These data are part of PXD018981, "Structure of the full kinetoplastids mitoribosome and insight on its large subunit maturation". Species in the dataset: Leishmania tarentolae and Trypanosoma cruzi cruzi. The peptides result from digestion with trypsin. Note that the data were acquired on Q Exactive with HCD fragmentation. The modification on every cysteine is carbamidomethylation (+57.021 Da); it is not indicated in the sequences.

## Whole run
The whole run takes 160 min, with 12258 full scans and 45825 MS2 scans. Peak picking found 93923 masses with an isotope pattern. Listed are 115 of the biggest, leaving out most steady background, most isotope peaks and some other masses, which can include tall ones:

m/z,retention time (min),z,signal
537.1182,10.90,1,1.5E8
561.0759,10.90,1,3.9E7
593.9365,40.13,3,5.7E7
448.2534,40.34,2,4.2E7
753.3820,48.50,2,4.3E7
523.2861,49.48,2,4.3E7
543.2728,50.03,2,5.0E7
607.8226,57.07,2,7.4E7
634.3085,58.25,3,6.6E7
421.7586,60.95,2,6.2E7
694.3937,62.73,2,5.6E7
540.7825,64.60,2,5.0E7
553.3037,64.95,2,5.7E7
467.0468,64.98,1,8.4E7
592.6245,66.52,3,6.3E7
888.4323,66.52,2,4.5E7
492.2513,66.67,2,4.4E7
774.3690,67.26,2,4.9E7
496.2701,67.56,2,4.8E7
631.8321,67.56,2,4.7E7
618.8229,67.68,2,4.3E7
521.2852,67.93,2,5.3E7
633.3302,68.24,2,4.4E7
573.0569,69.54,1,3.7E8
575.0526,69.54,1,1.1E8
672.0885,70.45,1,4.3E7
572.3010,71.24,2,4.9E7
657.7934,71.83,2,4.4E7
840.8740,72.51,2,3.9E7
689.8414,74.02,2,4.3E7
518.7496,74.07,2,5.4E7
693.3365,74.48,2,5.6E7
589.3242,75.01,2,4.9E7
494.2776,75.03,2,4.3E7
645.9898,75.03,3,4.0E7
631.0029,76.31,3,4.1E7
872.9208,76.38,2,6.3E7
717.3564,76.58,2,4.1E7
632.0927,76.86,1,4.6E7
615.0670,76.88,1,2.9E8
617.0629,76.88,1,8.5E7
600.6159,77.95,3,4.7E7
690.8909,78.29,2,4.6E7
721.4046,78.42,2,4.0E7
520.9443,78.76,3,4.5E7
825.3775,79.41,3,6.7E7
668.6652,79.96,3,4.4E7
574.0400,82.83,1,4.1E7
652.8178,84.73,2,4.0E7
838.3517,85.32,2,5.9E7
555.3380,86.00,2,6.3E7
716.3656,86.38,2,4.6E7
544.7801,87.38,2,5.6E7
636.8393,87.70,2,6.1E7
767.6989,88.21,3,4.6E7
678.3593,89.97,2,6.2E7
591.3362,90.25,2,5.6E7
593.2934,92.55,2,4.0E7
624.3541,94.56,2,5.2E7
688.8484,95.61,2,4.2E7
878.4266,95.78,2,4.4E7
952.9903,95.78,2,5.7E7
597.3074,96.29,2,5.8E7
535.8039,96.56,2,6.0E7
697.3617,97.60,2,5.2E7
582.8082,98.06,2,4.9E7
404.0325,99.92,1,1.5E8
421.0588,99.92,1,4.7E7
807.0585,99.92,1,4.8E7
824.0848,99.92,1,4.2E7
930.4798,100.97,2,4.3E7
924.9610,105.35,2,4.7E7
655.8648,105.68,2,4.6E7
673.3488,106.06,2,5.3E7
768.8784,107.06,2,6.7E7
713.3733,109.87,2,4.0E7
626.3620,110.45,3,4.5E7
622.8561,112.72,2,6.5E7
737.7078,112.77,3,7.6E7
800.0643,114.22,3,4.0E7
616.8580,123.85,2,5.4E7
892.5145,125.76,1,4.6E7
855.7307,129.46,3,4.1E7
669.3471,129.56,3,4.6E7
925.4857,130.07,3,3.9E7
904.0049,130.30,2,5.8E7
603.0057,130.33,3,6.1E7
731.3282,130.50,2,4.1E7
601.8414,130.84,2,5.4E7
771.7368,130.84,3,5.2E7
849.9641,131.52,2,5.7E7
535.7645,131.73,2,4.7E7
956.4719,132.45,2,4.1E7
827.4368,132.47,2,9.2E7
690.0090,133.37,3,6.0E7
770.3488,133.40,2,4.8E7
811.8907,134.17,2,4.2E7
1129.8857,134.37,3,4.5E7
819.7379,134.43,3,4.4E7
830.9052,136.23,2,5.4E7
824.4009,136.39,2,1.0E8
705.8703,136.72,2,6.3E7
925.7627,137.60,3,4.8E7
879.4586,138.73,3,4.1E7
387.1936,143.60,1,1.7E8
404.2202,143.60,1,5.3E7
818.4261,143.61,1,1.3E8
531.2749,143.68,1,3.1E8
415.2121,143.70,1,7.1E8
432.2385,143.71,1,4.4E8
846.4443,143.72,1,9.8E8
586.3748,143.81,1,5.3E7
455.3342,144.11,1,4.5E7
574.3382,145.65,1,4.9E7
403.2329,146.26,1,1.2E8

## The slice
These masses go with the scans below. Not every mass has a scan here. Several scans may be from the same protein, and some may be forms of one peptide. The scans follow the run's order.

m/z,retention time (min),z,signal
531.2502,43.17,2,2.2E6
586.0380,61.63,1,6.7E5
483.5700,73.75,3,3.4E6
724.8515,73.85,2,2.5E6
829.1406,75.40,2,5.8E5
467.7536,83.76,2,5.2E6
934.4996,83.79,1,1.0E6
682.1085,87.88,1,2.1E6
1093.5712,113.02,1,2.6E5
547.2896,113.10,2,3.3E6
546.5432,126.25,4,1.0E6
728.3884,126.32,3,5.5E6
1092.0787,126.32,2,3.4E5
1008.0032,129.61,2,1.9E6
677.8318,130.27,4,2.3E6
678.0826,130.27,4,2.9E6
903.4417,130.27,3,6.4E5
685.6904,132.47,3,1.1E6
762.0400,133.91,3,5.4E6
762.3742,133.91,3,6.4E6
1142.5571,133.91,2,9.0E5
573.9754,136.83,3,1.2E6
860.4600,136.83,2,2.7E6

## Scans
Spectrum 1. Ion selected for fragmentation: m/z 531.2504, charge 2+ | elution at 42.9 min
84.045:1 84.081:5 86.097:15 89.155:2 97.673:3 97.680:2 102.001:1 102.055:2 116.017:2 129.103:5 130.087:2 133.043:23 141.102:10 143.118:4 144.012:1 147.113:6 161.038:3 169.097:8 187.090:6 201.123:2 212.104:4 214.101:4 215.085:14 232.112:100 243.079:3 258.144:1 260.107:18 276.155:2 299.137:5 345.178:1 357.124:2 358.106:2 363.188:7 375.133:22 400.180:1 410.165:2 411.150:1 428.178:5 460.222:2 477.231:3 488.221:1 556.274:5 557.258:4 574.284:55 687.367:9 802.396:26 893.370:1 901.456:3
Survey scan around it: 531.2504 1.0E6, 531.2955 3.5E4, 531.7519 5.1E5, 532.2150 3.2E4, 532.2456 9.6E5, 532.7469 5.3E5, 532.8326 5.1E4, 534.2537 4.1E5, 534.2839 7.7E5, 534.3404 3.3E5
Putative peptide: CVDIPNSEK
Assignment confidence: 0.99
Source protein: SET domain-containing protein (LtaPh_2200400, A0A640KHD7)
Peak assignments:
y(1): 147.11
y(2): 276.16
y(3): 363.19
y(4): 477.23
y(5): 574.28
y(6): 687.37
y(7): 802.40
y(8): 901.46
b(2): 260.11
b(3): 375.13
b(4): 488.22
y(1)-H2O: 129.10
y(1)-NH3: 130.09
y(2)-H2O: 258.14
y(3)-H2O: 345.18
y(5)-H2O: 556.27
y(5)-NH3: 557.26
b(3)-H2O: 357.12
a(1): 133.04
a(2): 232.11
a(4): 460.22
int. PN: 212.10
int. PNS: 299.14
int. PNSE: 428.18
imm. E-H2O: 84.05
imm. K-NH3: 84.08
imm. L/I: 86.10
imm. E: 102.06

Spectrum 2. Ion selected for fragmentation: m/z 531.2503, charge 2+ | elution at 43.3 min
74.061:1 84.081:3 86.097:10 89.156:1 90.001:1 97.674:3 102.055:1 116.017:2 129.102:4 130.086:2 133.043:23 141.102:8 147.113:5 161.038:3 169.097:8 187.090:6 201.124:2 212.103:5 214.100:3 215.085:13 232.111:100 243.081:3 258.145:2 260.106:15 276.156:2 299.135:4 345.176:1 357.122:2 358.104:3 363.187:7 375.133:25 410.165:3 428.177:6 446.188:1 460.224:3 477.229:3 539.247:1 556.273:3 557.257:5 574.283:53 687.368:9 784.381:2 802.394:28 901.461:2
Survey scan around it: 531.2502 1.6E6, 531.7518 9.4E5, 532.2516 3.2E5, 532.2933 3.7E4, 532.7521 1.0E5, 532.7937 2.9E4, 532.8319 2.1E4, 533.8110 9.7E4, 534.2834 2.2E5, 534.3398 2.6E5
The same precursor as scan 1 and at about the same time. Shared peaks include that scan's y(1), y(2), y(3), y(4), y(5), y(6), y(7) and y(8).
Putative peptide: CVDIPNSEK
Assignment confidence: 0.99
Source protein: SET domain-containing protein (LtaPh_2200400, A0A640KHD7)
Peak assignments:
y(1): 147.11
y(2): 276.16
y(3): 363.19
y(4): 477.23
y(5): 574.28
y(6): 687.37
y(7): 802.39
y(8): 901.46
b(2): 260.11
b(3): 375.13
y(1)-H2O: 129.10
y(1)-NH3: 130.09
y(2)-H2O: 258.15
y(3)-H2O: 345.18
y(5)-H2O: 556.27
y(5)-NH3: 557.26
y(7)-H2O: 784.38
b(3)-H2O: 357.12
a(1): 133.04
a(2): 232.11
int. PN: 212.10
int. PNS: 299.14
int. PNSE: 428.18
imm. K-NH3: 84.08
imm. L/I: 86.10
imm. E: 102.06

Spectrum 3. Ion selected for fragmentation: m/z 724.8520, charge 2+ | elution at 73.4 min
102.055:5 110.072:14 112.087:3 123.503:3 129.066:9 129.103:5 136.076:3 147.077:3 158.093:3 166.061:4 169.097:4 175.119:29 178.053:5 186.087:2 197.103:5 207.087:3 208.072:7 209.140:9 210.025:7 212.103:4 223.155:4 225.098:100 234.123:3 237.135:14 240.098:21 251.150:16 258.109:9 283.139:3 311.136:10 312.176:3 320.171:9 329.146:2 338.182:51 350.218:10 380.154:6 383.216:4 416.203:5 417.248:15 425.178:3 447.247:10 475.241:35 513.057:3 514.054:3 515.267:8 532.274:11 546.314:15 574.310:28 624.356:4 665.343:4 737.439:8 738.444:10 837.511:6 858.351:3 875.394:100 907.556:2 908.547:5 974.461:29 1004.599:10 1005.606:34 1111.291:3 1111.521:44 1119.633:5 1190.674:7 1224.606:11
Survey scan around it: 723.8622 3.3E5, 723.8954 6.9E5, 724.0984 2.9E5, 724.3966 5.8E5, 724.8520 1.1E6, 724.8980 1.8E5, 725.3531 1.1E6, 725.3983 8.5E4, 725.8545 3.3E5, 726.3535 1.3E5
Putative peptide: SHIHVPMDDLER
Assignment confidence: 0.99
Source protein: SET domain-containing protein (LtaPh_2200400, A0A640KHD7)
Peak assignments:
y(1): 175.12
y(3): 417.25
y(4): 532.27
y(7): 875.39
y(8): 974.46
y(9): 1111.52
y(10): 1224.61
b(2): 225.10
b(3): 338.18
b(4): 475.24
b(5): 574.31
y(1)-NH3: 158.09
b(2)-H2O: 207.09
b(3)-H2O: 320.17
a(2): 197.10
a(4): 447.25
a(5): 546.31
int. HV-CO: 209.14
int. HI-CO: 223.16
int. HV: 237.14
int. HI: 251.15
int. IHV: 350.22
imm. E: 102.06
imm. H: 110.07
imm. R-NH3: 112.09

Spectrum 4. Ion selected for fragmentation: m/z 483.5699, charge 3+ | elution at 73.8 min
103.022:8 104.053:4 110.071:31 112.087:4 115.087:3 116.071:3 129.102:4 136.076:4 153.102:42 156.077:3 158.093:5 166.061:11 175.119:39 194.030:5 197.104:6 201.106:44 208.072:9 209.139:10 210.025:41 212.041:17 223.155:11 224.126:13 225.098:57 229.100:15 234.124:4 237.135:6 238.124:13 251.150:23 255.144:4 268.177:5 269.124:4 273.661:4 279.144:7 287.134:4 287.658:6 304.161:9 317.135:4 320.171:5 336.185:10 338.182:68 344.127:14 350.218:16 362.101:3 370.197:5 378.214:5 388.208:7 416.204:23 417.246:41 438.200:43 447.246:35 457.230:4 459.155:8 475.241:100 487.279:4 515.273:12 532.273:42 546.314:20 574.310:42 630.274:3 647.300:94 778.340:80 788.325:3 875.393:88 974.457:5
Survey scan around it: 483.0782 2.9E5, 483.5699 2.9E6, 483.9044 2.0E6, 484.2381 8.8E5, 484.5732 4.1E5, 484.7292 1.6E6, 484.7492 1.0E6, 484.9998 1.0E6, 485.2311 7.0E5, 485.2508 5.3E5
Same neutral mass as scan 3, at another charge and at about the same time. Recurring here: that scan's b(3), b(4), b(5), y(1), y(3), y(4), y(7) and y(8).
Putative peptide: SHIHVPMDDLER
Assignment confidence: 0.99
Source protein: SET domain-containing protein (LtaPh_2200400, A0A640KHD7)
Peak assignments:
y(1): 175.12
y(2): 304.16
y(3): 417.25
y(4): 532.27
y(5): 647.30
y(6): 778.34
y(7): 875.39
y(7)^2: 438.20
y(8): 974.46
b(2): 225.10
b(3): 338.18
b(4): 475.24
b(4)^2: 238.12
b(5): 574.31
b(5)^2: 287.66
b(6)^2: 336.19
y(1)-NH3: 158.09
y(2)-NH3: 287.13
y(5)-NH3: 630.27
b(3)-H2O: 320.17
b(4)-H2O: 457.23
a(2): 197.10
a(4): 447.25
a(5): 546.31
int. PM-CO: 201.11
int. HV-CO: 209.14
int. HI-CO: 223.16
int. PM: 229.10
int. HV: 237.14
int. HI: 251.15
int. PMD: 344.13
int. IHV: 350.22
int. MDD: 362.10
int. HIH: 388.21
int. PMDD: 459.16
int. HIHV: 487.28
imm. M: 104.05
imm. H: 110.07
imm. R-NH3: 112.09

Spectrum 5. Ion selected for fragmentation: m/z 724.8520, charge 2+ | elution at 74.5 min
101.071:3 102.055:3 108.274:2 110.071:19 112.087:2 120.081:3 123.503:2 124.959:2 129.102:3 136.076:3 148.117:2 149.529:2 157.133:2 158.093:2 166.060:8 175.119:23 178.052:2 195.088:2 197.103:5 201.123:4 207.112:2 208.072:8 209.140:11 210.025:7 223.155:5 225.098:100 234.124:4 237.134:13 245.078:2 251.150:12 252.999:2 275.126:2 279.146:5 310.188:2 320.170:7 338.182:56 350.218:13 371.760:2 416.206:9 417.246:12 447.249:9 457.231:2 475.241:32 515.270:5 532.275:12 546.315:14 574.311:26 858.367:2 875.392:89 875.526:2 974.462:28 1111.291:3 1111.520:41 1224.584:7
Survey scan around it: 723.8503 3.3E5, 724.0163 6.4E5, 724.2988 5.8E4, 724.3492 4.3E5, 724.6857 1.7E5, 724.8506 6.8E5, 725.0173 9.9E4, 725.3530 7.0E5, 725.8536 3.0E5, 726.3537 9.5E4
The same precursor as scan 3. The peaks in common include scan 3's b(4), b(5), y(1), y(3), y(4), y(7), y(8) and y(9).
Putative peptide: SHIHVPMDDLER
Assignment confidence: 0.99
Source protein: SET domain-containing protein (LtaPh_2200400, A0A640KHD7)
Peak assignments:
y(1): 175.12
y(3): 417.25
y(4): 532.28
y(7): 875.39
y(8): 974.46
y(9): 1111.52
b(2): 225.10
b(3): 338.18
b(4): 475.24
b(5): 574.31
y(1)-NH3: 158.09
y(7)-NH3: 858.37
b(3)-H2O: 320.17
b(4)-H2O: 457.23
a(2): 197.10
a(3): 310.19
a(4): 447.25
a(5): 546.32
int. HV-CO: 209.14
int. HI-CO: 223.16
int. HV: 237.13
int. HI: 251.15
int. IHV: 350.22
imm. E: 102.06
imm. H: 110.07
imm. R-NH3: 112.09

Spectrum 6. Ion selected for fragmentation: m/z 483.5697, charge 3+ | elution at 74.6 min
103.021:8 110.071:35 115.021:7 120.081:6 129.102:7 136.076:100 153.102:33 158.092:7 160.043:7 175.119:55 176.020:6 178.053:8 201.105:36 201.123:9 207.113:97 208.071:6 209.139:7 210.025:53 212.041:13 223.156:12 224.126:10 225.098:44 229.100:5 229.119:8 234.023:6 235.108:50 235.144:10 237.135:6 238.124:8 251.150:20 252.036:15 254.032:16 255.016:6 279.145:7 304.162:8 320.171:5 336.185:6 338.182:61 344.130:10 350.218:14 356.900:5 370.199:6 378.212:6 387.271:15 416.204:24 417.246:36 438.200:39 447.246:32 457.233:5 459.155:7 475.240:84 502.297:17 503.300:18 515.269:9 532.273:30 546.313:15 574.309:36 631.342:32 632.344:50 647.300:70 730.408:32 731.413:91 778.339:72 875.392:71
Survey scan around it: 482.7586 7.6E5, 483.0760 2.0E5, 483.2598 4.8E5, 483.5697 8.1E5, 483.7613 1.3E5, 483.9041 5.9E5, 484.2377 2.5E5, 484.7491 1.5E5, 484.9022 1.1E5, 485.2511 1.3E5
The same precursor as scan 4. The peaks in common include that scan's y(1), y(2), y(3), y(4), y(5), y(6), y(7) and y(7)^2.
Putative peptide: SHIHVPMDDLER
Assignment confidence: 0.99
Source protein: SET domain-containing protein (LtaPh_2200400, A0A640KHD7)
Peak assignments:
y(1): 175.12
y(2): 304.16
y(3): 417.25
y(4): 532.27
y(5): 647.30
y(6): 778.34
y(7): 875.39
y(7)^2: 438.20
b(2): 225.10
b(3): 338.18
b(4): 475.24
b(4)^2: 238.12
b(5): 574.31
b(6)^2: 336.19
y(1)-NH3: 158.09
b(3)-H2O: 320.17
b(4)-H2O: 457.23
b(4)-H2O^2: 229.12
a(4): 447.25
a(5): 546.31
int. PM-CO: 201.11
int. HV-CO: 209.14
int. HI-CO: 223.16
int. PM: 229.10
int. HV: 237.14
int. HI: 251.15
int. PMD: 344.13
int. IHV: 350.22
int. PMDD: 459.16
imm. H: 110.07

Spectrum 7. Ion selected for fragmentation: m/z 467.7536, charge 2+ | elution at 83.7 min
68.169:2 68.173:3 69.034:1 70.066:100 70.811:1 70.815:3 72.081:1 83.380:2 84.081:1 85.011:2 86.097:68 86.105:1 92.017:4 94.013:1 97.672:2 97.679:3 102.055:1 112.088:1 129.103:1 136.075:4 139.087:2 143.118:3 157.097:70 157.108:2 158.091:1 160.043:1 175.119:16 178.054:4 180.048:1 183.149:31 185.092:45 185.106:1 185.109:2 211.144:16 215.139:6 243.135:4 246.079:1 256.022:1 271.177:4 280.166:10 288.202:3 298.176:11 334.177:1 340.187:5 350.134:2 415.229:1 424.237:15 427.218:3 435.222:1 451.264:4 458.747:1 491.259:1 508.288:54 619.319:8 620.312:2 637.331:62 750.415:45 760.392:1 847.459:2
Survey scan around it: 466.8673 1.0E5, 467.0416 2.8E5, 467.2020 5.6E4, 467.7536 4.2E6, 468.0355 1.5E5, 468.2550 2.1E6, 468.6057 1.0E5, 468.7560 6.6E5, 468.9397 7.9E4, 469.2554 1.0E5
Putative peptide: SPLEGYLR
Assignment confidence: 0.99
Source protein: SET domain-containing protein (LtaPh_2200400, A0A640KHD7)
Peak assignments:
y(1): 175.12
y(2): 288.20
y(3): 451.26
y(4): 508.29
y(5): 637.33
y(6): 750.42
y(7): 847.46
y(7)^2: 424.24
b(2): 185.09
b(3): 298.18
b(4): 427.22
b(7): 760.39
y(1)-H2O: 157.11
y(1)-NH3: 158.09
y(2)-NH3: 271.18
y(4)-NH3: 491.26
y(5)-H2O: 619.32
y(7)-H2O^2: 415.23
b(3)-H2O: 280.17
a(2): 157.10
p-H2O^2: 458.75
int. PL-CO: 183.15
int. PL: 211.14
int. LE-CO: 215.14
int. LE: 243.14
int. GYL: 334.18
int. PLE: 340.19
int. EGY: 350.13
imm. P: 70.07
imm. L/I: 86.10
imm. E: 102.06
imm. R-NH3: 112.09
imm. Y: 136.08

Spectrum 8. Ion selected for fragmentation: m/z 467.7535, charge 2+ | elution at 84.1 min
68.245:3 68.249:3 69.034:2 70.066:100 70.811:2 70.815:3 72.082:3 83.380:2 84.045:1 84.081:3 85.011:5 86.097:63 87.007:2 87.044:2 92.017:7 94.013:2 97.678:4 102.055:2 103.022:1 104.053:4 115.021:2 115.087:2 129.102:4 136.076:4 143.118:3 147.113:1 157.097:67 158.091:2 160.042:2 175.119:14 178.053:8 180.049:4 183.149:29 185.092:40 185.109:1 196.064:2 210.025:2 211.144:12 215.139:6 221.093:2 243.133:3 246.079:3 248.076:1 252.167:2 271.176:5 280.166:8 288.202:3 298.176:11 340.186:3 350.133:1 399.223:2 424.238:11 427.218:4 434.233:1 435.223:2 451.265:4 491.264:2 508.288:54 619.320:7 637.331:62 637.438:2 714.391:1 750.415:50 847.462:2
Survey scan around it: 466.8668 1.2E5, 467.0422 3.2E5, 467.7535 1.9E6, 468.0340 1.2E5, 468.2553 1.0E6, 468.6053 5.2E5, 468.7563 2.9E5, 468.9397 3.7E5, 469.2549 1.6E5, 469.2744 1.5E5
The same precursor as scan 7 and at about the same time. Recurring here: scan 7's y(1), y(2), y(3), y(4), y(5), y(6), y(7) and y(7)^2.
Putative peptide: SPLEGYLR
Assignment confidence: 0.99
Source protein: SET domain-containing protein (LtaPh_2200400, A0A640KHD7)
Peak assignments:
y(1): 175.12
y(2): 288.20
y(3): 451.27
y(4): 508.29
y(5): 637.33
y(6): 750.42
y(7): 847.46
y(7)^2: 424.24
b(2): 185.09
b(3): 298.18
b(4): 427.22
y(1)-NH3: 158.09
y(2)-NH3: 271.18
y(4)-NH3: 491.26
y(5)-H2O: 619.32
b(3)-H2O: 280.17
a(2): 157.10
a(4): 399.22
int. PL-CO: 183.15
int. PL: 211.14
int. LE-CO: 215.14
int. GY: 221.09
int. LE: 243.13
int. PLE: 340.19
int. EGY: 350.13
imm. P: 70.07
imm. E-H2O: 84.05
imm. L/I: 86.10
imm. E: 102.06
imm. Y: 136.08

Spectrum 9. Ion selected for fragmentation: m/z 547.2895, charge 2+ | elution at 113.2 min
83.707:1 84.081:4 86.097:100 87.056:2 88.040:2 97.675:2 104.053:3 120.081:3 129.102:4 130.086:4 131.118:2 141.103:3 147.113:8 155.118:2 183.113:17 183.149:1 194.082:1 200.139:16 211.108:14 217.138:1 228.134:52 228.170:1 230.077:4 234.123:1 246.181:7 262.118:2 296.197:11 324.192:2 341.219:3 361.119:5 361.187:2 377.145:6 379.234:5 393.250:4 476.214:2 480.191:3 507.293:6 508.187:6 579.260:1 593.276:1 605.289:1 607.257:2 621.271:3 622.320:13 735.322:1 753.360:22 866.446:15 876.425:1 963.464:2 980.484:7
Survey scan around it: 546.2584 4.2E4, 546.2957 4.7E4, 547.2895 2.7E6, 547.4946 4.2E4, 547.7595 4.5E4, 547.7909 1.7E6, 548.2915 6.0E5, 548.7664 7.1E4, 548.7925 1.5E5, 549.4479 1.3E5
Putative peptide: LNIMDNFVK
Assignment confidence: 0.99
Source protein: SET domain-containing protein (LtaPh_2200400, A0A640KHD7)
Peak assignments:
y(1): 147.11
y(2): 246.18
y(3): 393.25
y(4): 507.29
y(5): 622.32
y(6): 753.36
y(7): 866.45
y(8): 980.48
b(2): 228.13
b(3): 341.22
y(1)-H2O: 129.10
y(1)-NH3: 130.09
y(2)-H2O: 228.17
y(5)-NH3: 605.29
y(8)-NH3: 963.46
b(2)-NH3: 211.11
b(3)-NH3: 324.19
a(2): 200.14
int. DN: 230.08
int. NF-CO: 234.12
int. NF: 262.12
int. MDN: 361.12
int. NFV: 361.19
int. DNF: 377.15
int. DNFV: 476.21
int. MDNF: 508.19
imm. K-NH3: 84.08
imm. L/I: 86.10
imm. N: 87.06
imm. D: 88.04
imm. M: 104.05
imm. F: 120.08

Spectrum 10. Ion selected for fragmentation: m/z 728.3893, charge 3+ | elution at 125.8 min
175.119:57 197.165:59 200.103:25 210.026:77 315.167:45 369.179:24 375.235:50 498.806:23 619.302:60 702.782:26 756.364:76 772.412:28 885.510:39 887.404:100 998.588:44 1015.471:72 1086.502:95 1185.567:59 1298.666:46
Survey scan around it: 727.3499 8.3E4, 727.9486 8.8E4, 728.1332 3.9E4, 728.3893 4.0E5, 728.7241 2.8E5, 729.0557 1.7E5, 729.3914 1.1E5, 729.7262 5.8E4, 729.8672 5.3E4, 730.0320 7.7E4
Putative peptide: KIDTLNSLLVAQMHEDLSR
Assignment confidence: 0.99
Source protein: SET domain-containing protein (LtaPh_2200400, A0A640KHD7)
Peak assignments:
y(1): 175.12
y(3): 375.24
y(5): 619.30
y(6): 756.36
y(7): 887.40
y(8): 1015.47
y(9): 1086.50
y(10): 1185.57
y(11): 1298.67
b(7): 772.41
b(8): 885.51
b(9): 998.59
int. AQ: 200.10
int. LNS: 315.17

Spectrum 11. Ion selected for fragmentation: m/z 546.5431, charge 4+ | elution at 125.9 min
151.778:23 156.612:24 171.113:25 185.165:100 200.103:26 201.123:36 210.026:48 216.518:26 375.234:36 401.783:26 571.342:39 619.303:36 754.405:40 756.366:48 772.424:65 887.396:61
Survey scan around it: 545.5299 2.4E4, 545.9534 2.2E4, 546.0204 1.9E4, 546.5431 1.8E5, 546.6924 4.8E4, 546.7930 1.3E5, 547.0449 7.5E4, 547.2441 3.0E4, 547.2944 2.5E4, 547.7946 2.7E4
Same neutral mass as scan 10, in a different charge state and at about the same time. Recurring here: scan 10's b(7), y(3), y(5), y(6) and y(7).
Putative peptide: KIDTLNSLLVAQMHEDLSR
Assignment confidence: 0.90
Source protein: SET domain-containing protein (LtaPh_2200400, A0A640KHD7)
Peak assignments:
y(3): 375.23
y(5): 619.30
y(6): 756.37
y(7): 887.40
b(5): 571.34
b(7): 772.42
b(7)-H2O: 754.41
int. VA: 171.11
int. AQ: 200.10
int. SL: 201.12

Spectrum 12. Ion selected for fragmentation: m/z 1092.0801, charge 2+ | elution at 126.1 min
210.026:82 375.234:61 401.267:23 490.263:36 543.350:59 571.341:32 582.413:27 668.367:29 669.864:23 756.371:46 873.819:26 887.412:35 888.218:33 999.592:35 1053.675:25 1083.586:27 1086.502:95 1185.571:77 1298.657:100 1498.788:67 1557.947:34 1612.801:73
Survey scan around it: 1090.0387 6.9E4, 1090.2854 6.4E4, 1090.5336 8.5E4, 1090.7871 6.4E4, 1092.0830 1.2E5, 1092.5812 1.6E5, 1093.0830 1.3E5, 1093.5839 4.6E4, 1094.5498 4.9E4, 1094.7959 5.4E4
Same neutral mass as scan 10, at another charge and at about the same time. Recurring here: scan 10's y(3), y(6), y(7), y(9), y(10) and y(11).
Putative peptide: KIDTLNSLLVAQMHEDLSR
Assignment confidence: 0.99
Source protein: SET domain-containing protein (LtaPh_2200400, A0A640KHD7)
Peak assignments:
y(3): 375.23
y(4): 490.26
y(6): 756.37
y(7): 887.41
y(9): 1086.50
y(10): 1185.57
y(11): 1298.66
y(13): 1498.79
y(14): 1612.80
b(5): 571.34
b(6)-NH3: 668.37
a(5): 543.35
p-NH3^2: 1083.59

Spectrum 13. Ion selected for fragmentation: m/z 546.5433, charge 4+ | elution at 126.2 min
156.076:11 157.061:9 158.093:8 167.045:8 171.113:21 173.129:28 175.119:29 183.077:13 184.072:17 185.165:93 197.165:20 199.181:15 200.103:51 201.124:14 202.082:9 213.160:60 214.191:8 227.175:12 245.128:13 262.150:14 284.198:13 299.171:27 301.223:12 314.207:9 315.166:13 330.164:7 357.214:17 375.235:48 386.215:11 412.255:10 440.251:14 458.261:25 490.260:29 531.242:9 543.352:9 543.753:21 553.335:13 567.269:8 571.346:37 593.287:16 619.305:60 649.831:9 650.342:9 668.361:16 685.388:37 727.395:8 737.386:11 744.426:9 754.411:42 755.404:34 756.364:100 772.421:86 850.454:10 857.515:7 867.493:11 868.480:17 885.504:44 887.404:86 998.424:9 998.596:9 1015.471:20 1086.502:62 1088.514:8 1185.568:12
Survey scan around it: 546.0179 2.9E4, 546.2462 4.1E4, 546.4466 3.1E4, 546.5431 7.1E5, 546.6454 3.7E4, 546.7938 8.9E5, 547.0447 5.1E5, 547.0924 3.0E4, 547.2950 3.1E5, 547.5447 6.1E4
Same precursor as scan 11 and at about the same time. The peaks in common include scan 11's b(5), b(7), y(3), y(5), y(6) and y(7).
Putative peptide: KIDTLNSLLVAQMHEDLSR
Assignment confidence: 0.99
Source protein: SET domain-containing protein (LtaPh_2200400, A0A640KHD7)
Peak assignments:
y(1): 175.12
y(2): 262.15
y(3): 375.24
y(4): 490.26
y(5): 619.31
y(6): 756.36
y(7): 887.40
y(8): 1015.47
y(9): 1086.50
y(9)^2: 543.75
y(10): 1185.57
y(10)^2: 593.29
y(11)^2: 649.83
b(3): 357.21
b(4): 458.26
b(5): 571.35
b(6): 685.39
b(7): 772.42
b(8): 885.50
b(9): 998.60
y(1)-NH3: 158.09
b(4)-H2O: 440.25
b(5)-H2O: 553.34
b(6)-NH3: 668.36
b(7)-H2O: 754.41
b(8)-H2O: 867.49
b(8)-NH3: 868.48
a(2): 214.19
a(5): 543.35
a(7): 744.43
a(8): 857.52
int. VA: 171.11
int. SL-CO: 173.13
int. NS-H2O: 184.07
int. LV-CO: 185.17
int. LL-CO: 199.18
int. AQ: 200.10
int. SL: 201.12
int. NS: 202.08
int. LV: 213.16
int. LL: 227.18
int. LVA: 284.20
int. VAQ: 299.17
int. SLL: 314.21
int. LNS: 315.17
int. IDT: 330.16
int. LVAQ: 412.26

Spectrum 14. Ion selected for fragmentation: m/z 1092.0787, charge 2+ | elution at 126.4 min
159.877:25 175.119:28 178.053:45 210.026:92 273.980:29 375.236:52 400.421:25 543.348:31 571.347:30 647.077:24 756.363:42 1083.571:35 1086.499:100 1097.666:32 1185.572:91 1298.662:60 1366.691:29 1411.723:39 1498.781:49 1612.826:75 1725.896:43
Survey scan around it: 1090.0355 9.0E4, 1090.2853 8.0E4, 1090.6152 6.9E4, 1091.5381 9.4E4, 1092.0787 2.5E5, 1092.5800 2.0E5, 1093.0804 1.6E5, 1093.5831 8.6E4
The same neutral mass as scan 11, at another charge. Shared peaks include that scan's b(5), y(3) and y(6).
Putative peptide: KIDTLNSLLVAQMHEDLSR
Assignment confidence: 0.99
Source protein: SET domain-containing protein (LtaPh_2200400, A0A640KHD7)
Peak assignments:
y(1): 175.12
y(3): 375.24
y(6): 756.36
y(9): 1086.50
y(10): 1185.57
y(11): 1298.66
y(12): 1411.72
y(13): 1498.78
y(14): 1612.83
y(15): 1725.90
b(5): 571.35
b(10): 1097.67
a(5): 543.35
p-NH3^2: 1083.57

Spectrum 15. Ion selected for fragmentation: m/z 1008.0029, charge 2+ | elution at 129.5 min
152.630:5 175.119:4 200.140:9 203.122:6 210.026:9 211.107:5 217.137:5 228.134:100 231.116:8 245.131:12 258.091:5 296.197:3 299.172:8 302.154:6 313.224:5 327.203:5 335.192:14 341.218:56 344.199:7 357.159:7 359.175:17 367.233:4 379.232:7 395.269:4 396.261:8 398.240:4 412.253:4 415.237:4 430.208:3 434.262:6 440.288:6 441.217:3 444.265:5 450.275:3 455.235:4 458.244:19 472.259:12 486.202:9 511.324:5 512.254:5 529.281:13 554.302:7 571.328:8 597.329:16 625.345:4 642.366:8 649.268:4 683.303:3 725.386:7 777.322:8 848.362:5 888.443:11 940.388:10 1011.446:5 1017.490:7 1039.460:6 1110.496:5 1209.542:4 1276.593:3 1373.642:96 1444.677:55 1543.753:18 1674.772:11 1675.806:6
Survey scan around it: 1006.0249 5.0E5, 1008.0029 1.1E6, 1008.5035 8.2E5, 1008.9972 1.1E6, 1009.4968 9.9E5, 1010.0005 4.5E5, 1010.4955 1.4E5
Putative peptide: LNIMVAPCVEYQYVSTK
Assignment confidence: 0.99
Source protein: SET domain-containing protein (LtaPh_2200400, A0A640KHD7)
Peak assignments:
y(3): 335.19
y(4): 434.26
y(5): 597.33
y(6): 725.39
y(7): 888.44
y(8): 1017.49
y(10): 1276.59
y(11): 1373.64
y(12): 1444.68
y(13): 1543.75
y(14): 1674.77
b(2): 228.13
b(3): 341.22
b(4): 472.26
b(5): 571.33
b(6): 642.37
b(2)-NH3: 211.11
b(4)-NH3: 455.24
b(5)-NH3: 554.30
b(6)-NH3: 625.35
a(2): 200.14
a(3): 313.22
a(4): 444.27
int. MV-CO: 203.12
int. IM-CO: 217.14
int. MV: 231.12
int. IM: 245.13
int. PC: 258.09
int. MVA: 302.15
int. IMV: 344.20
int. PCV: 357.16
int. NIM: 359.18
int. IMVA: 415.24
int. NIMV: 458.24
int. PCVE: 486.20
int. PCVEY: 649.27
int. PCVEYQ: 777.32

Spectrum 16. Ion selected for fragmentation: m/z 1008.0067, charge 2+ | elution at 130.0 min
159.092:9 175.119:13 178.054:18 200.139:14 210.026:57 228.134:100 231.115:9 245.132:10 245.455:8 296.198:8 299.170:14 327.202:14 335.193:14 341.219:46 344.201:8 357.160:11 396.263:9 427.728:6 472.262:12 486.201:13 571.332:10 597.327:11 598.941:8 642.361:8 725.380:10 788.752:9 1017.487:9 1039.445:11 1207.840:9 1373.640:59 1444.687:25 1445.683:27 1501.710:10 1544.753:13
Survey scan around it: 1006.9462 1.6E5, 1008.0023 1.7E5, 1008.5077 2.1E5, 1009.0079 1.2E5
The same precursor as scan 15 and at about the same time. Recurring here: scan 15's b(5), b(6), y(3), y(5), y(6), y(8), y(11) and y(12).
Putative peptide: LNIMVAPCVEYQYVSTK
Assignment confidence: 0.99
Source protein: SET domain-containing protein (LtaPh_2200400, A0A640KHD7)
Peak assignments:
y(3): 335.19
y(5): 597.33
y(6): 725.38
y(8): 1017.49
y(11): 1373.64
y(12): 1444.69
b(2): 228.13
b(3): 341.22
b(4): 472.26
b(5): 571.33
b(6): 642.36
a(2): 200.14
int. MV: 231.12
int. IM: 245.13
int. IMV: 344.20
int. PCV: 357.16
int. PCVE: 486.20
y(12) 13C: 1445.68

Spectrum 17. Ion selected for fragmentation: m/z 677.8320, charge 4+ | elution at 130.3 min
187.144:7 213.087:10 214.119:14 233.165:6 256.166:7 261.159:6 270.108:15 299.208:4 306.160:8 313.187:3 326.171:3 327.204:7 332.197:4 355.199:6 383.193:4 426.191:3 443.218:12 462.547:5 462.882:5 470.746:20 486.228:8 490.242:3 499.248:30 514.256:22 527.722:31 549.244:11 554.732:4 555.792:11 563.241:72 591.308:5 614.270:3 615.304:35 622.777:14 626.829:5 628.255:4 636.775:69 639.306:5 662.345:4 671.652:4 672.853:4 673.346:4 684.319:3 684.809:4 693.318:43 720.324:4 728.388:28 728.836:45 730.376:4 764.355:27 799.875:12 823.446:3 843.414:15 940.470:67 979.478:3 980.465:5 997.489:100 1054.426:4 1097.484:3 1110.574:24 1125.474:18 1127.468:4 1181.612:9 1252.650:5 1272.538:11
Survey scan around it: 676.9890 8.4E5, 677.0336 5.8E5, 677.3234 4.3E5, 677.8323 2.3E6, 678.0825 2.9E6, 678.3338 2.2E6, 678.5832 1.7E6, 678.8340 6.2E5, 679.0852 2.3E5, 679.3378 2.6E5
Putative peptide: HMRVDEGDNAFLAAALGPDLTAHMR
Assignment confidence: 0.99
Source protein: SET domain-containing protein (LtaPh_2200400, A0A640KHD7)
Peak assignments:
y(2): 306.16
y(3): 443.22
y(4): 514.26
y(5): 615.30
y(6): 728.39
y(7): 843.41
y(8): 940.47
y(9): 997.49
y(9)^2: 499.25
y(10): 1110.57
y(10)^2: 555.79
y(11): 1181.61
y(11)^2: 591.31
y(12): 1252.65
y(12)^2: 626.83
y(13)^2: 662.35
b(5): 639.31
b(9)^2: 527.72
b(10): 1125.47
b(10)^2: 563.24
b(11): 1272.54
b(11)^2: 636.78
b(12)^2: 693.32
b(12)^3: 462.55
b(13)^2: 728.84
b(13)^3: 486.23
b(14)^2: 764.36
b(15)^2: 799.88
y(3)-NH3: 426.19
y(9)-H2O: 979.48
y(9)-NH3: 980.47
y(9)-H2O^2: 490.24
b(10)-NH3^2: 554.73
b(12)-H2O^2: 684.32
b(12)-NH3^2: 684.81
b(13)-NH3^2: 720.32
a(10): 1097.48
int. PD: 213.09
int. AAA: 214.12
int. FL-CO: 233.17
int. LAA: 256.17
int. FL: 261.16
int. GPD: 270.11
int. AALG: 313.19
int. PDL: 326.17
int. LAAA: 327.20
int. AFL: 332.20
int. LGPD: 383.19
b(12)^3 13C: 462.88

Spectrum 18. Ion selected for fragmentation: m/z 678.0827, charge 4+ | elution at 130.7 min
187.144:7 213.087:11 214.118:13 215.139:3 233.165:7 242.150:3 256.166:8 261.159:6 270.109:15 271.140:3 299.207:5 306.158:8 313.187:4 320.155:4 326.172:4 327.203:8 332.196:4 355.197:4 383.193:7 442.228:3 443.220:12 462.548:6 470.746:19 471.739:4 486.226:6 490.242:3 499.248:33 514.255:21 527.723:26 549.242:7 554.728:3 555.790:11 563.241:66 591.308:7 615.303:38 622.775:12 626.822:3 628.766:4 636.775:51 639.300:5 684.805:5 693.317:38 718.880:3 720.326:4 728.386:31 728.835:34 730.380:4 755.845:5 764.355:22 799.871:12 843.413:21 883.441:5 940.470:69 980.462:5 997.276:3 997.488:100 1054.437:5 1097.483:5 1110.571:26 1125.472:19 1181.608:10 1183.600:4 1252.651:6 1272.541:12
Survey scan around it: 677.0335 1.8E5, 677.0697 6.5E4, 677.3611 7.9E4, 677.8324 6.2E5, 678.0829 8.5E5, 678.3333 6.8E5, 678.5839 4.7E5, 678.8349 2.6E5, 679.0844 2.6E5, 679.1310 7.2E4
Putative peptide: HMRVDEGDNAFLAAALGPDLTAHMR as its M+1 isotope
Assignment confidence: 0.99
Source protein: SET domain-containing protein (LtaPh_2200400, A0A640KHD7)
Peak assignments:
y(2): 306.16
y(3): 443.22
y(4): 514.26
y(5): 615.30
y(6): 728.39
y(7): 843.41
y(8): 940.47
y(9): 997.49
y(9)^2: 499.25
y(10): 1110.57
y(10)^2: 555.79
y(11): 1181.61
y(11)^2: 591.31
y(12): 1252.65
y(12)^2: 626.82
b(5): 639.30
b(5)^2: 320.16
b(9): 1054.44
b(9)^2: 527.72
b(10): 1125.47
b(10)^2: 563.24
b(11): 1272.54
b(11)^2: 636.78
b(12)^2: 693.32
b(12)^3: 462.55
b(13)^2: 728.84
b(13)^3: 486.23
b(14)^2: 764.36
b(15)^2: 799.87
y(9)-NH3: 980.46
y(9)-H2O^2: 490.24
b(10)-NH3^2: 554.73
b(12)-NH3^2: 684.81
b(13)-NH3^2: 720.33
b(14)-NH3^2: 755.85
a(10): 1097.48
int. LT-CO: 187.14
int. PD: 213.09
int. AAA: 214.12
int. LT: 215.14
int. FL-CO: 233.17
int. ALG: 242.15
int. LAA: 256.17
int. FL: 261.16
int. GPD: 270.11
int. AALG: 313.19
int. PDL: 326.17
int. LAAA: 327.20
int. AFL: 332.20
int. LGPD: 383.19

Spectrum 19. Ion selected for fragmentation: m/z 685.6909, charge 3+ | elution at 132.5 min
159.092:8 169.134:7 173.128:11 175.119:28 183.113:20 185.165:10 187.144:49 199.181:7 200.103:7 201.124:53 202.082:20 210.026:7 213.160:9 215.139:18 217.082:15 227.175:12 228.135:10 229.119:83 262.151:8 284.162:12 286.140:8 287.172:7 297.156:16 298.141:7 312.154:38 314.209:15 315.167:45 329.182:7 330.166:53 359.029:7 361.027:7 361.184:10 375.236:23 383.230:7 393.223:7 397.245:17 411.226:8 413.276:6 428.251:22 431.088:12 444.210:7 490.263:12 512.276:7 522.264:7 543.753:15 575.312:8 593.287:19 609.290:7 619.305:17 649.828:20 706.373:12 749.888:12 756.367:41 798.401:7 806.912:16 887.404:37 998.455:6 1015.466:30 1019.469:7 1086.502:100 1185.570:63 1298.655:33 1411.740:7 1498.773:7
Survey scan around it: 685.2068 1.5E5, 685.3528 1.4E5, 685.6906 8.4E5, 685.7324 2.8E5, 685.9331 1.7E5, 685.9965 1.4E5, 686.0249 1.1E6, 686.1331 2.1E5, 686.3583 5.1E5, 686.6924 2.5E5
Relative to scan 14, this peptide measures about 128.09 Da lighter. Shared peaks include that scan's y(1), y(3), y(6), y(9), y(10), y(11), y(12) and y(13).
Putative peptide: IDTLNSLLVAQMHEDLSR
Assignment confidence: 0.99
Source protein: SET domain-containing protein (LtaPh_2200400, A0A640KHD7)
Peak assignments:
y(1): 175.12
y(2): 262.15
y(3): 375.24
y(4): 490.26
y(5): 619.31
y(6): 756.37
y(7): 887.40
y(7)^2: 444.21
y(8): 1015.47
y(9): 1086.50
y(9)^2: 543.75
y(10): 1185.57
y(10)^2: 593.29
y(11): 1298.66
y(11)^2: 649.83
y(12): 1411.74
y(12)^2: 706.37
y(13): 1498.77
y(13)^2: 749.89
y(14)^2: 806.91
b(2): 229.12
b(3): 330.17
y(14)-NH3^2: 798.40
b(3)-H2O: 312.15
a(2): 201.12
int. LV-CO: 185.17
int. TL-CO: 187.14
int. LL-CO: 199.18
int. AQ: 200.10
int. NS: 202.08
int. LV: 213.16
int. TL: 215.14
int. DT: 217.08
int. LL: 227.18
int. LN: 228.14
int. LNS-H2O: 297.16
int. SLL: 314.21
int. LNS: 315.17
int. TLN: 329.18
int. SLLV: 413.28
int. LNSL: 428.25

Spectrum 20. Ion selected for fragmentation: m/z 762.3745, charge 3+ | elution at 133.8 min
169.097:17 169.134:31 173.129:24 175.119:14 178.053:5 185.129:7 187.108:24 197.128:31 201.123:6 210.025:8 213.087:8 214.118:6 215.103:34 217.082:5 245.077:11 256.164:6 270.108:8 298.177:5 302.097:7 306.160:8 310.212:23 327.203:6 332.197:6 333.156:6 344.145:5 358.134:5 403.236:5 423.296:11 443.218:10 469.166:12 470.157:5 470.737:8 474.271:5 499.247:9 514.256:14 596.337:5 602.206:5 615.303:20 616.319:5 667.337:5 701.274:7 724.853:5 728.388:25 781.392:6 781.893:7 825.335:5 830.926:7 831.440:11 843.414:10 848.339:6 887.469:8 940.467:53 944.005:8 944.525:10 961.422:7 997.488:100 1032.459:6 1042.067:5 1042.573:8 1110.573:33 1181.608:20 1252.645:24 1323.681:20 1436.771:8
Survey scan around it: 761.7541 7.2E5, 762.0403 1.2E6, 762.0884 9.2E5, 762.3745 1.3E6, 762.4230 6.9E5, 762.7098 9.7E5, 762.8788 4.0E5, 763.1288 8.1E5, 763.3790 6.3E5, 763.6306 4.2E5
Putative peptide: VDEGDNAFLAAALGPDLTAHMR as its M+1 isotope
Assignment confidence: 0.99
Source protein: SET domain-containing protein (LtaPh_2200400, A0A640KHD7)
Peak assignments:
y(1): 175.12
y(2): 306.16
y(3): 443.22
y(4): 514.26
y(5): 615.30
y(6): 728.39
y(7): 843.41
y(8): 940.47
y(8)^2: 470.74
y(9): 997.49
y(9)^2: 499.25
y(10): 1110.57
y(11): 1181.61
y(12): 1252.65
y(13): 1323.68
y(14): 1436.77
b(2): 215.10
b(3): 344.15
b(7): 701.27
b(8): 848.34
b(9): 961.42
b(10): 1032.46
a(2): 187.11
int. LA: 185.13
int. PD: 213.09
int. AAA: 214.12
int. DE-CO: 217.08
int. DE: 245.08
int. LAA: 256.16
int. GPD: 270.11
int. DEG: 302.10
int. LAAA: 327.20
int. AFL: 332.20
int. NAF: 333.16
int. GDNA: 358.13
int. AFLA: 403.24

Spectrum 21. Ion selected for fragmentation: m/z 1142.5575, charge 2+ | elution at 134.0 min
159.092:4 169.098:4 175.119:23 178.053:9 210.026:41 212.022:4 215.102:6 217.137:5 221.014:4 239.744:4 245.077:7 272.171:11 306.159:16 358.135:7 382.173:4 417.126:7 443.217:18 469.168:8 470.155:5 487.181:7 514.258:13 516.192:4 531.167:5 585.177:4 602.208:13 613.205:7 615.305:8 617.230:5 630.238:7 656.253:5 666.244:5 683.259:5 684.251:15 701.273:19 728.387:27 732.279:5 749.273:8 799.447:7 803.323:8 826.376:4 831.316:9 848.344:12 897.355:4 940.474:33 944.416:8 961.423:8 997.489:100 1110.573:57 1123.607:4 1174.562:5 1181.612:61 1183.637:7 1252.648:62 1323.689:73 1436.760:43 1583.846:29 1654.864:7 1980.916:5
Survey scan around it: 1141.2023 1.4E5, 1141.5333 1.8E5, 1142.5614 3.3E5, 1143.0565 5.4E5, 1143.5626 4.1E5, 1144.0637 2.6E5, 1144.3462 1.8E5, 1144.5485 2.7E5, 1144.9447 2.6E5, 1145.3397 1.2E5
Compared with scan 17, this peptide measures about 424.20 Da lighter. Recurring here: that scan's y(4), y(5), y(6), y(8), y(9), y(10), y(11) and y(12). Moved by the same mass: scan 17's b(5) to 215.10 (b(2) here), b(10) to 701.27 (b(7) here), b(11) to 848.34 (b(8) here).
Putative peptide: VDEGDNAFLAAALGPDLTAHMR
Assignment confidence: 0.99
Source protein: SET domain-containing protein (LtaPh_2200400, A0A640KHD7)
Peak assignments:
y(1): 175.12
y(2): 306.16
y(3): 443.22
y(4): 514.26
y(5): 615.31
y(6): 728.39
y(8): 940.47
y(9): 997.49
y(10): 1110.57
y(11): 1181.61
y(12): 1252.65
y(13): 1323.69
y(14): 1436.76
y(15): 1583.85
y(16): 1654.86
b(2): 215.10
b(5): 516.19
b(6): 630.24
b(7): 701.27
b(8): 848.34
b(9): 961.42
y(7)-NH3: 826.38
b(6)-NH3: 613.21
b(7)-H2O: 683.26
b(7)-NH3: 684.25
b(8)-NH3: 831.32
int. DE: 245.08
int. GDNA: 358.14
int. DEGD: 417.13

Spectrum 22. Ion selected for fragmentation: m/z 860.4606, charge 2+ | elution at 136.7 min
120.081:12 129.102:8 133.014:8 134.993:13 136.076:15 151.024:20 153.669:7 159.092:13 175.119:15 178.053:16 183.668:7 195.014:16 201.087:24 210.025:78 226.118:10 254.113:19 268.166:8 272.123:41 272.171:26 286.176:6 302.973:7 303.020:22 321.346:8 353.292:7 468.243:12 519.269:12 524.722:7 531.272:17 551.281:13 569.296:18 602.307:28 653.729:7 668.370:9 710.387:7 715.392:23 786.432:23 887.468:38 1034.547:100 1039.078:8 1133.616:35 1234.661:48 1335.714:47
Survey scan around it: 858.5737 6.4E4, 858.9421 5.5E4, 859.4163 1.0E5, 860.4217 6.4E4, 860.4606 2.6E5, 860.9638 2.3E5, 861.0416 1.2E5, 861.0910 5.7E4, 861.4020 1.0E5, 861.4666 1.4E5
Putative peptide: EAALTTVFTALAMQPR
Assignment confidence: 0.99
Source protein: SET domain-containing protein (LtaPh_2200400, A0A640KHD7)
Peak assignments:
y(1): 175.12
y(2): 272.17
y(4): 531.27
y(5): 602.31
y(6): 715.39
y(7): 786.43
y(8): 887.47
y(9): 1034.55
y(10): 1133.62
y(11): 1234.66
y(12): 1335.71
b(2): 201.09
b(3): 272.12
b(3)-H2O: 254.11
b(5)-H2O: 468.24
b(6)-H2O: 569.30
int. QP: 226.12
int. ALT-H2O: 268.17
int. ALT: 286.18
imm. F: 120.08

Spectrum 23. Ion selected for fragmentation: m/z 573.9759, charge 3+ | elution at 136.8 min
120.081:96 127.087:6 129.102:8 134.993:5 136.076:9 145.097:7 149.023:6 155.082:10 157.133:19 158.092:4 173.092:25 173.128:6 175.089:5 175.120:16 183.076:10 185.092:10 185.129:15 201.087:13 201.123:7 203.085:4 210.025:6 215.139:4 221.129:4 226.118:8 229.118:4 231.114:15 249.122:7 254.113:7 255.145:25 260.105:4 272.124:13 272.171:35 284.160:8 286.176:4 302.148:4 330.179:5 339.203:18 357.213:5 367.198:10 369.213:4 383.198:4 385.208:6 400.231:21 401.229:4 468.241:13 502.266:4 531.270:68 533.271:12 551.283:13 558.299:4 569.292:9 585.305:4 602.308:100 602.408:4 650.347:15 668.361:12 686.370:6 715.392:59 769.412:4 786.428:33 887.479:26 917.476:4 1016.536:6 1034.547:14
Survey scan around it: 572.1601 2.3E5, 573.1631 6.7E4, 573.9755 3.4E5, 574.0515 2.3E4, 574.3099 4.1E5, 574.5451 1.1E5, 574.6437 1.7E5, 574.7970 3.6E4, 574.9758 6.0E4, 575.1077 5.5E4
Same neutral mass as scan 22, at another charge and at about the same time. Shared peaks include scan 22's y(1), y(2), y(4), y(5), y(6), y(7), y(8) and y(9).
Putative peptide: EAALTTVFTALAMQPR
Assignment confidence: 0.99
Source protein: SET domain-containing protein (LtaPh_2200400, A0A640KHD7)
Peak assignments:
y(1): 175.12
y(2): 272.17
y(3): 400.23
y(4): 531.27
y(5): 602.31
y(6): 715.39
y(7): 786.43
y(8): 887.48
y(9): 1034.55
y(12)^2: 668.36
b(2): 201.09
b(3): 272.12
b(4): 385.21
b(7): 686.37
y(1)-NH3: 158.09
y(2)-NH3: 255.15
y(9)-H2O: 1016.54
y(10)-H2O^2: 558.30
b(2)-H2O: 183.08
b(3)-H2O: 254.11
b(4)-H2O: 367.20
b(5)-H2O: 468.24
b(6)-H2O: 569.29
a(2): 173.09
a(4): 357.21
int. AL-CO: 157.13
int. TV-CO: 173.13
int. AM-CO: 175.09
int. AL: 185.13
int. TV: 201.12
int. AM: 203.09
int. LT: 215.14
int. FT-CO: 221.13
int. QP: 226.12
int. FT-H2O: 231.11
int. FT: 249.12
int. MQ: 260.11
int. ALT: 286.18
imm. F: 120.08

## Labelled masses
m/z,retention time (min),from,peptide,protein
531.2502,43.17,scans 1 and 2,CVDIPNSEK,SET domain-containing protein (A0A640KHD7)
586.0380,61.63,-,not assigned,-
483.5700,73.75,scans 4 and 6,SHIHVPMDDLER,SET domain-containing protein (A0A640KHD7)
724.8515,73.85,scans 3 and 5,SHIHVPMDDLER,SET domain-containing protein (A0A640KHD7)
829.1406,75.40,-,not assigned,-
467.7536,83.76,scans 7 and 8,SPLEGYLR,SET domain-containing protein (A0A640KHD7)
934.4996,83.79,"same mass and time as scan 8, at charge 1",SPLEGYLR,SET domain-containing protein (A0A640KHD7)
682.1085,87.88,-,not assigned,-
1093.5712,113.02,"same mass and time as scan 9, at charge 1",LNIMDNFVK,SET domain-containing protein (A0A640KHD7)
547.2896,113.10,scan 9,LNIMDNFVK,SET domain-containing protein (A0A640KHD7)
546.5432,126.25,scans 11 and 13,KIDTLNSLLVAQMHEDLSR,SET domain-containing protein (A0A640KHD7)
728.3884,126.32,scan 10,KIDTLNSLLVAQMHEDLSR,SET domain-containing protein (A0A640KHD7)
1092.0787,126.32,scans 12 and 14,KIDTLNSLLVAQMHEDLSR,SET domain-containing protein (A0A640KHD7)
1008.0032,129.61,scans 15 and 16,LNIMVAPCVEYQYVSTK,SET domain-containing protein (A0A640KHD7)
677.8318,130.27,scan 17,HMRVDEGDNAFLAAALGPDLTAHMR,SET domain-containing protein (A0A640KHD7)
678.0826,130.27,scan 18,HMRVDEGDNAFLAAALGPDLTAHMR as its M+1 isotope,SET domain-containing protein (A0A640KHD7)
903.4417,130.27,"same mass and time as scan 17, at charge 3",HMRVDEGDNAFLAAALGPDLTAHMR,SET domain-containing protein (A0A640KHD7)
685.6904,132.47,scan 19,IDTLNSLLVAQMHEDLSR,SET domain-containing protein (A0A640KHD7)
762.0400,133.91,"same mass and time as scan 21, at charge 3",VDEGDNAFLAAALGPDLTAHMR,SET domain-containing protein (A0A640KHD7)
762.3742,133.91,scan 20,VDEGDNAFLAAALGPDLTAHMR as its M+1 isotope,SET domain-containing protein (A0A640KHD7)
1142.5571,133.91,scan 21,VDEGDNAFLAAALGPDLTAHMR,SET domain-containing protein (A0A640KHD7)
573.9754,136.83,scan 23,EAALTTVFTALAMQPR,SET domain-containing protein (A0A640KHD7)
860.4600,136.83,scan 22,EAALTTVFTALAMQPR,SET domain-containing protein (A0A640KHD7)

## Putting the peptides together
- Scans 1, 2, 3, 4, 5, 6, 7, 8, 9, 10, 11, 12, 13, 14, 15, 16, 17, 18, 19, 20, 21, 22 and 23: 10 peptides of SET domain-containing protein (LtaPh_2200400, A0A640KHD7). These scans cover residues 9-25, 88-167, 176-184 and 227-235 of its 287 residues.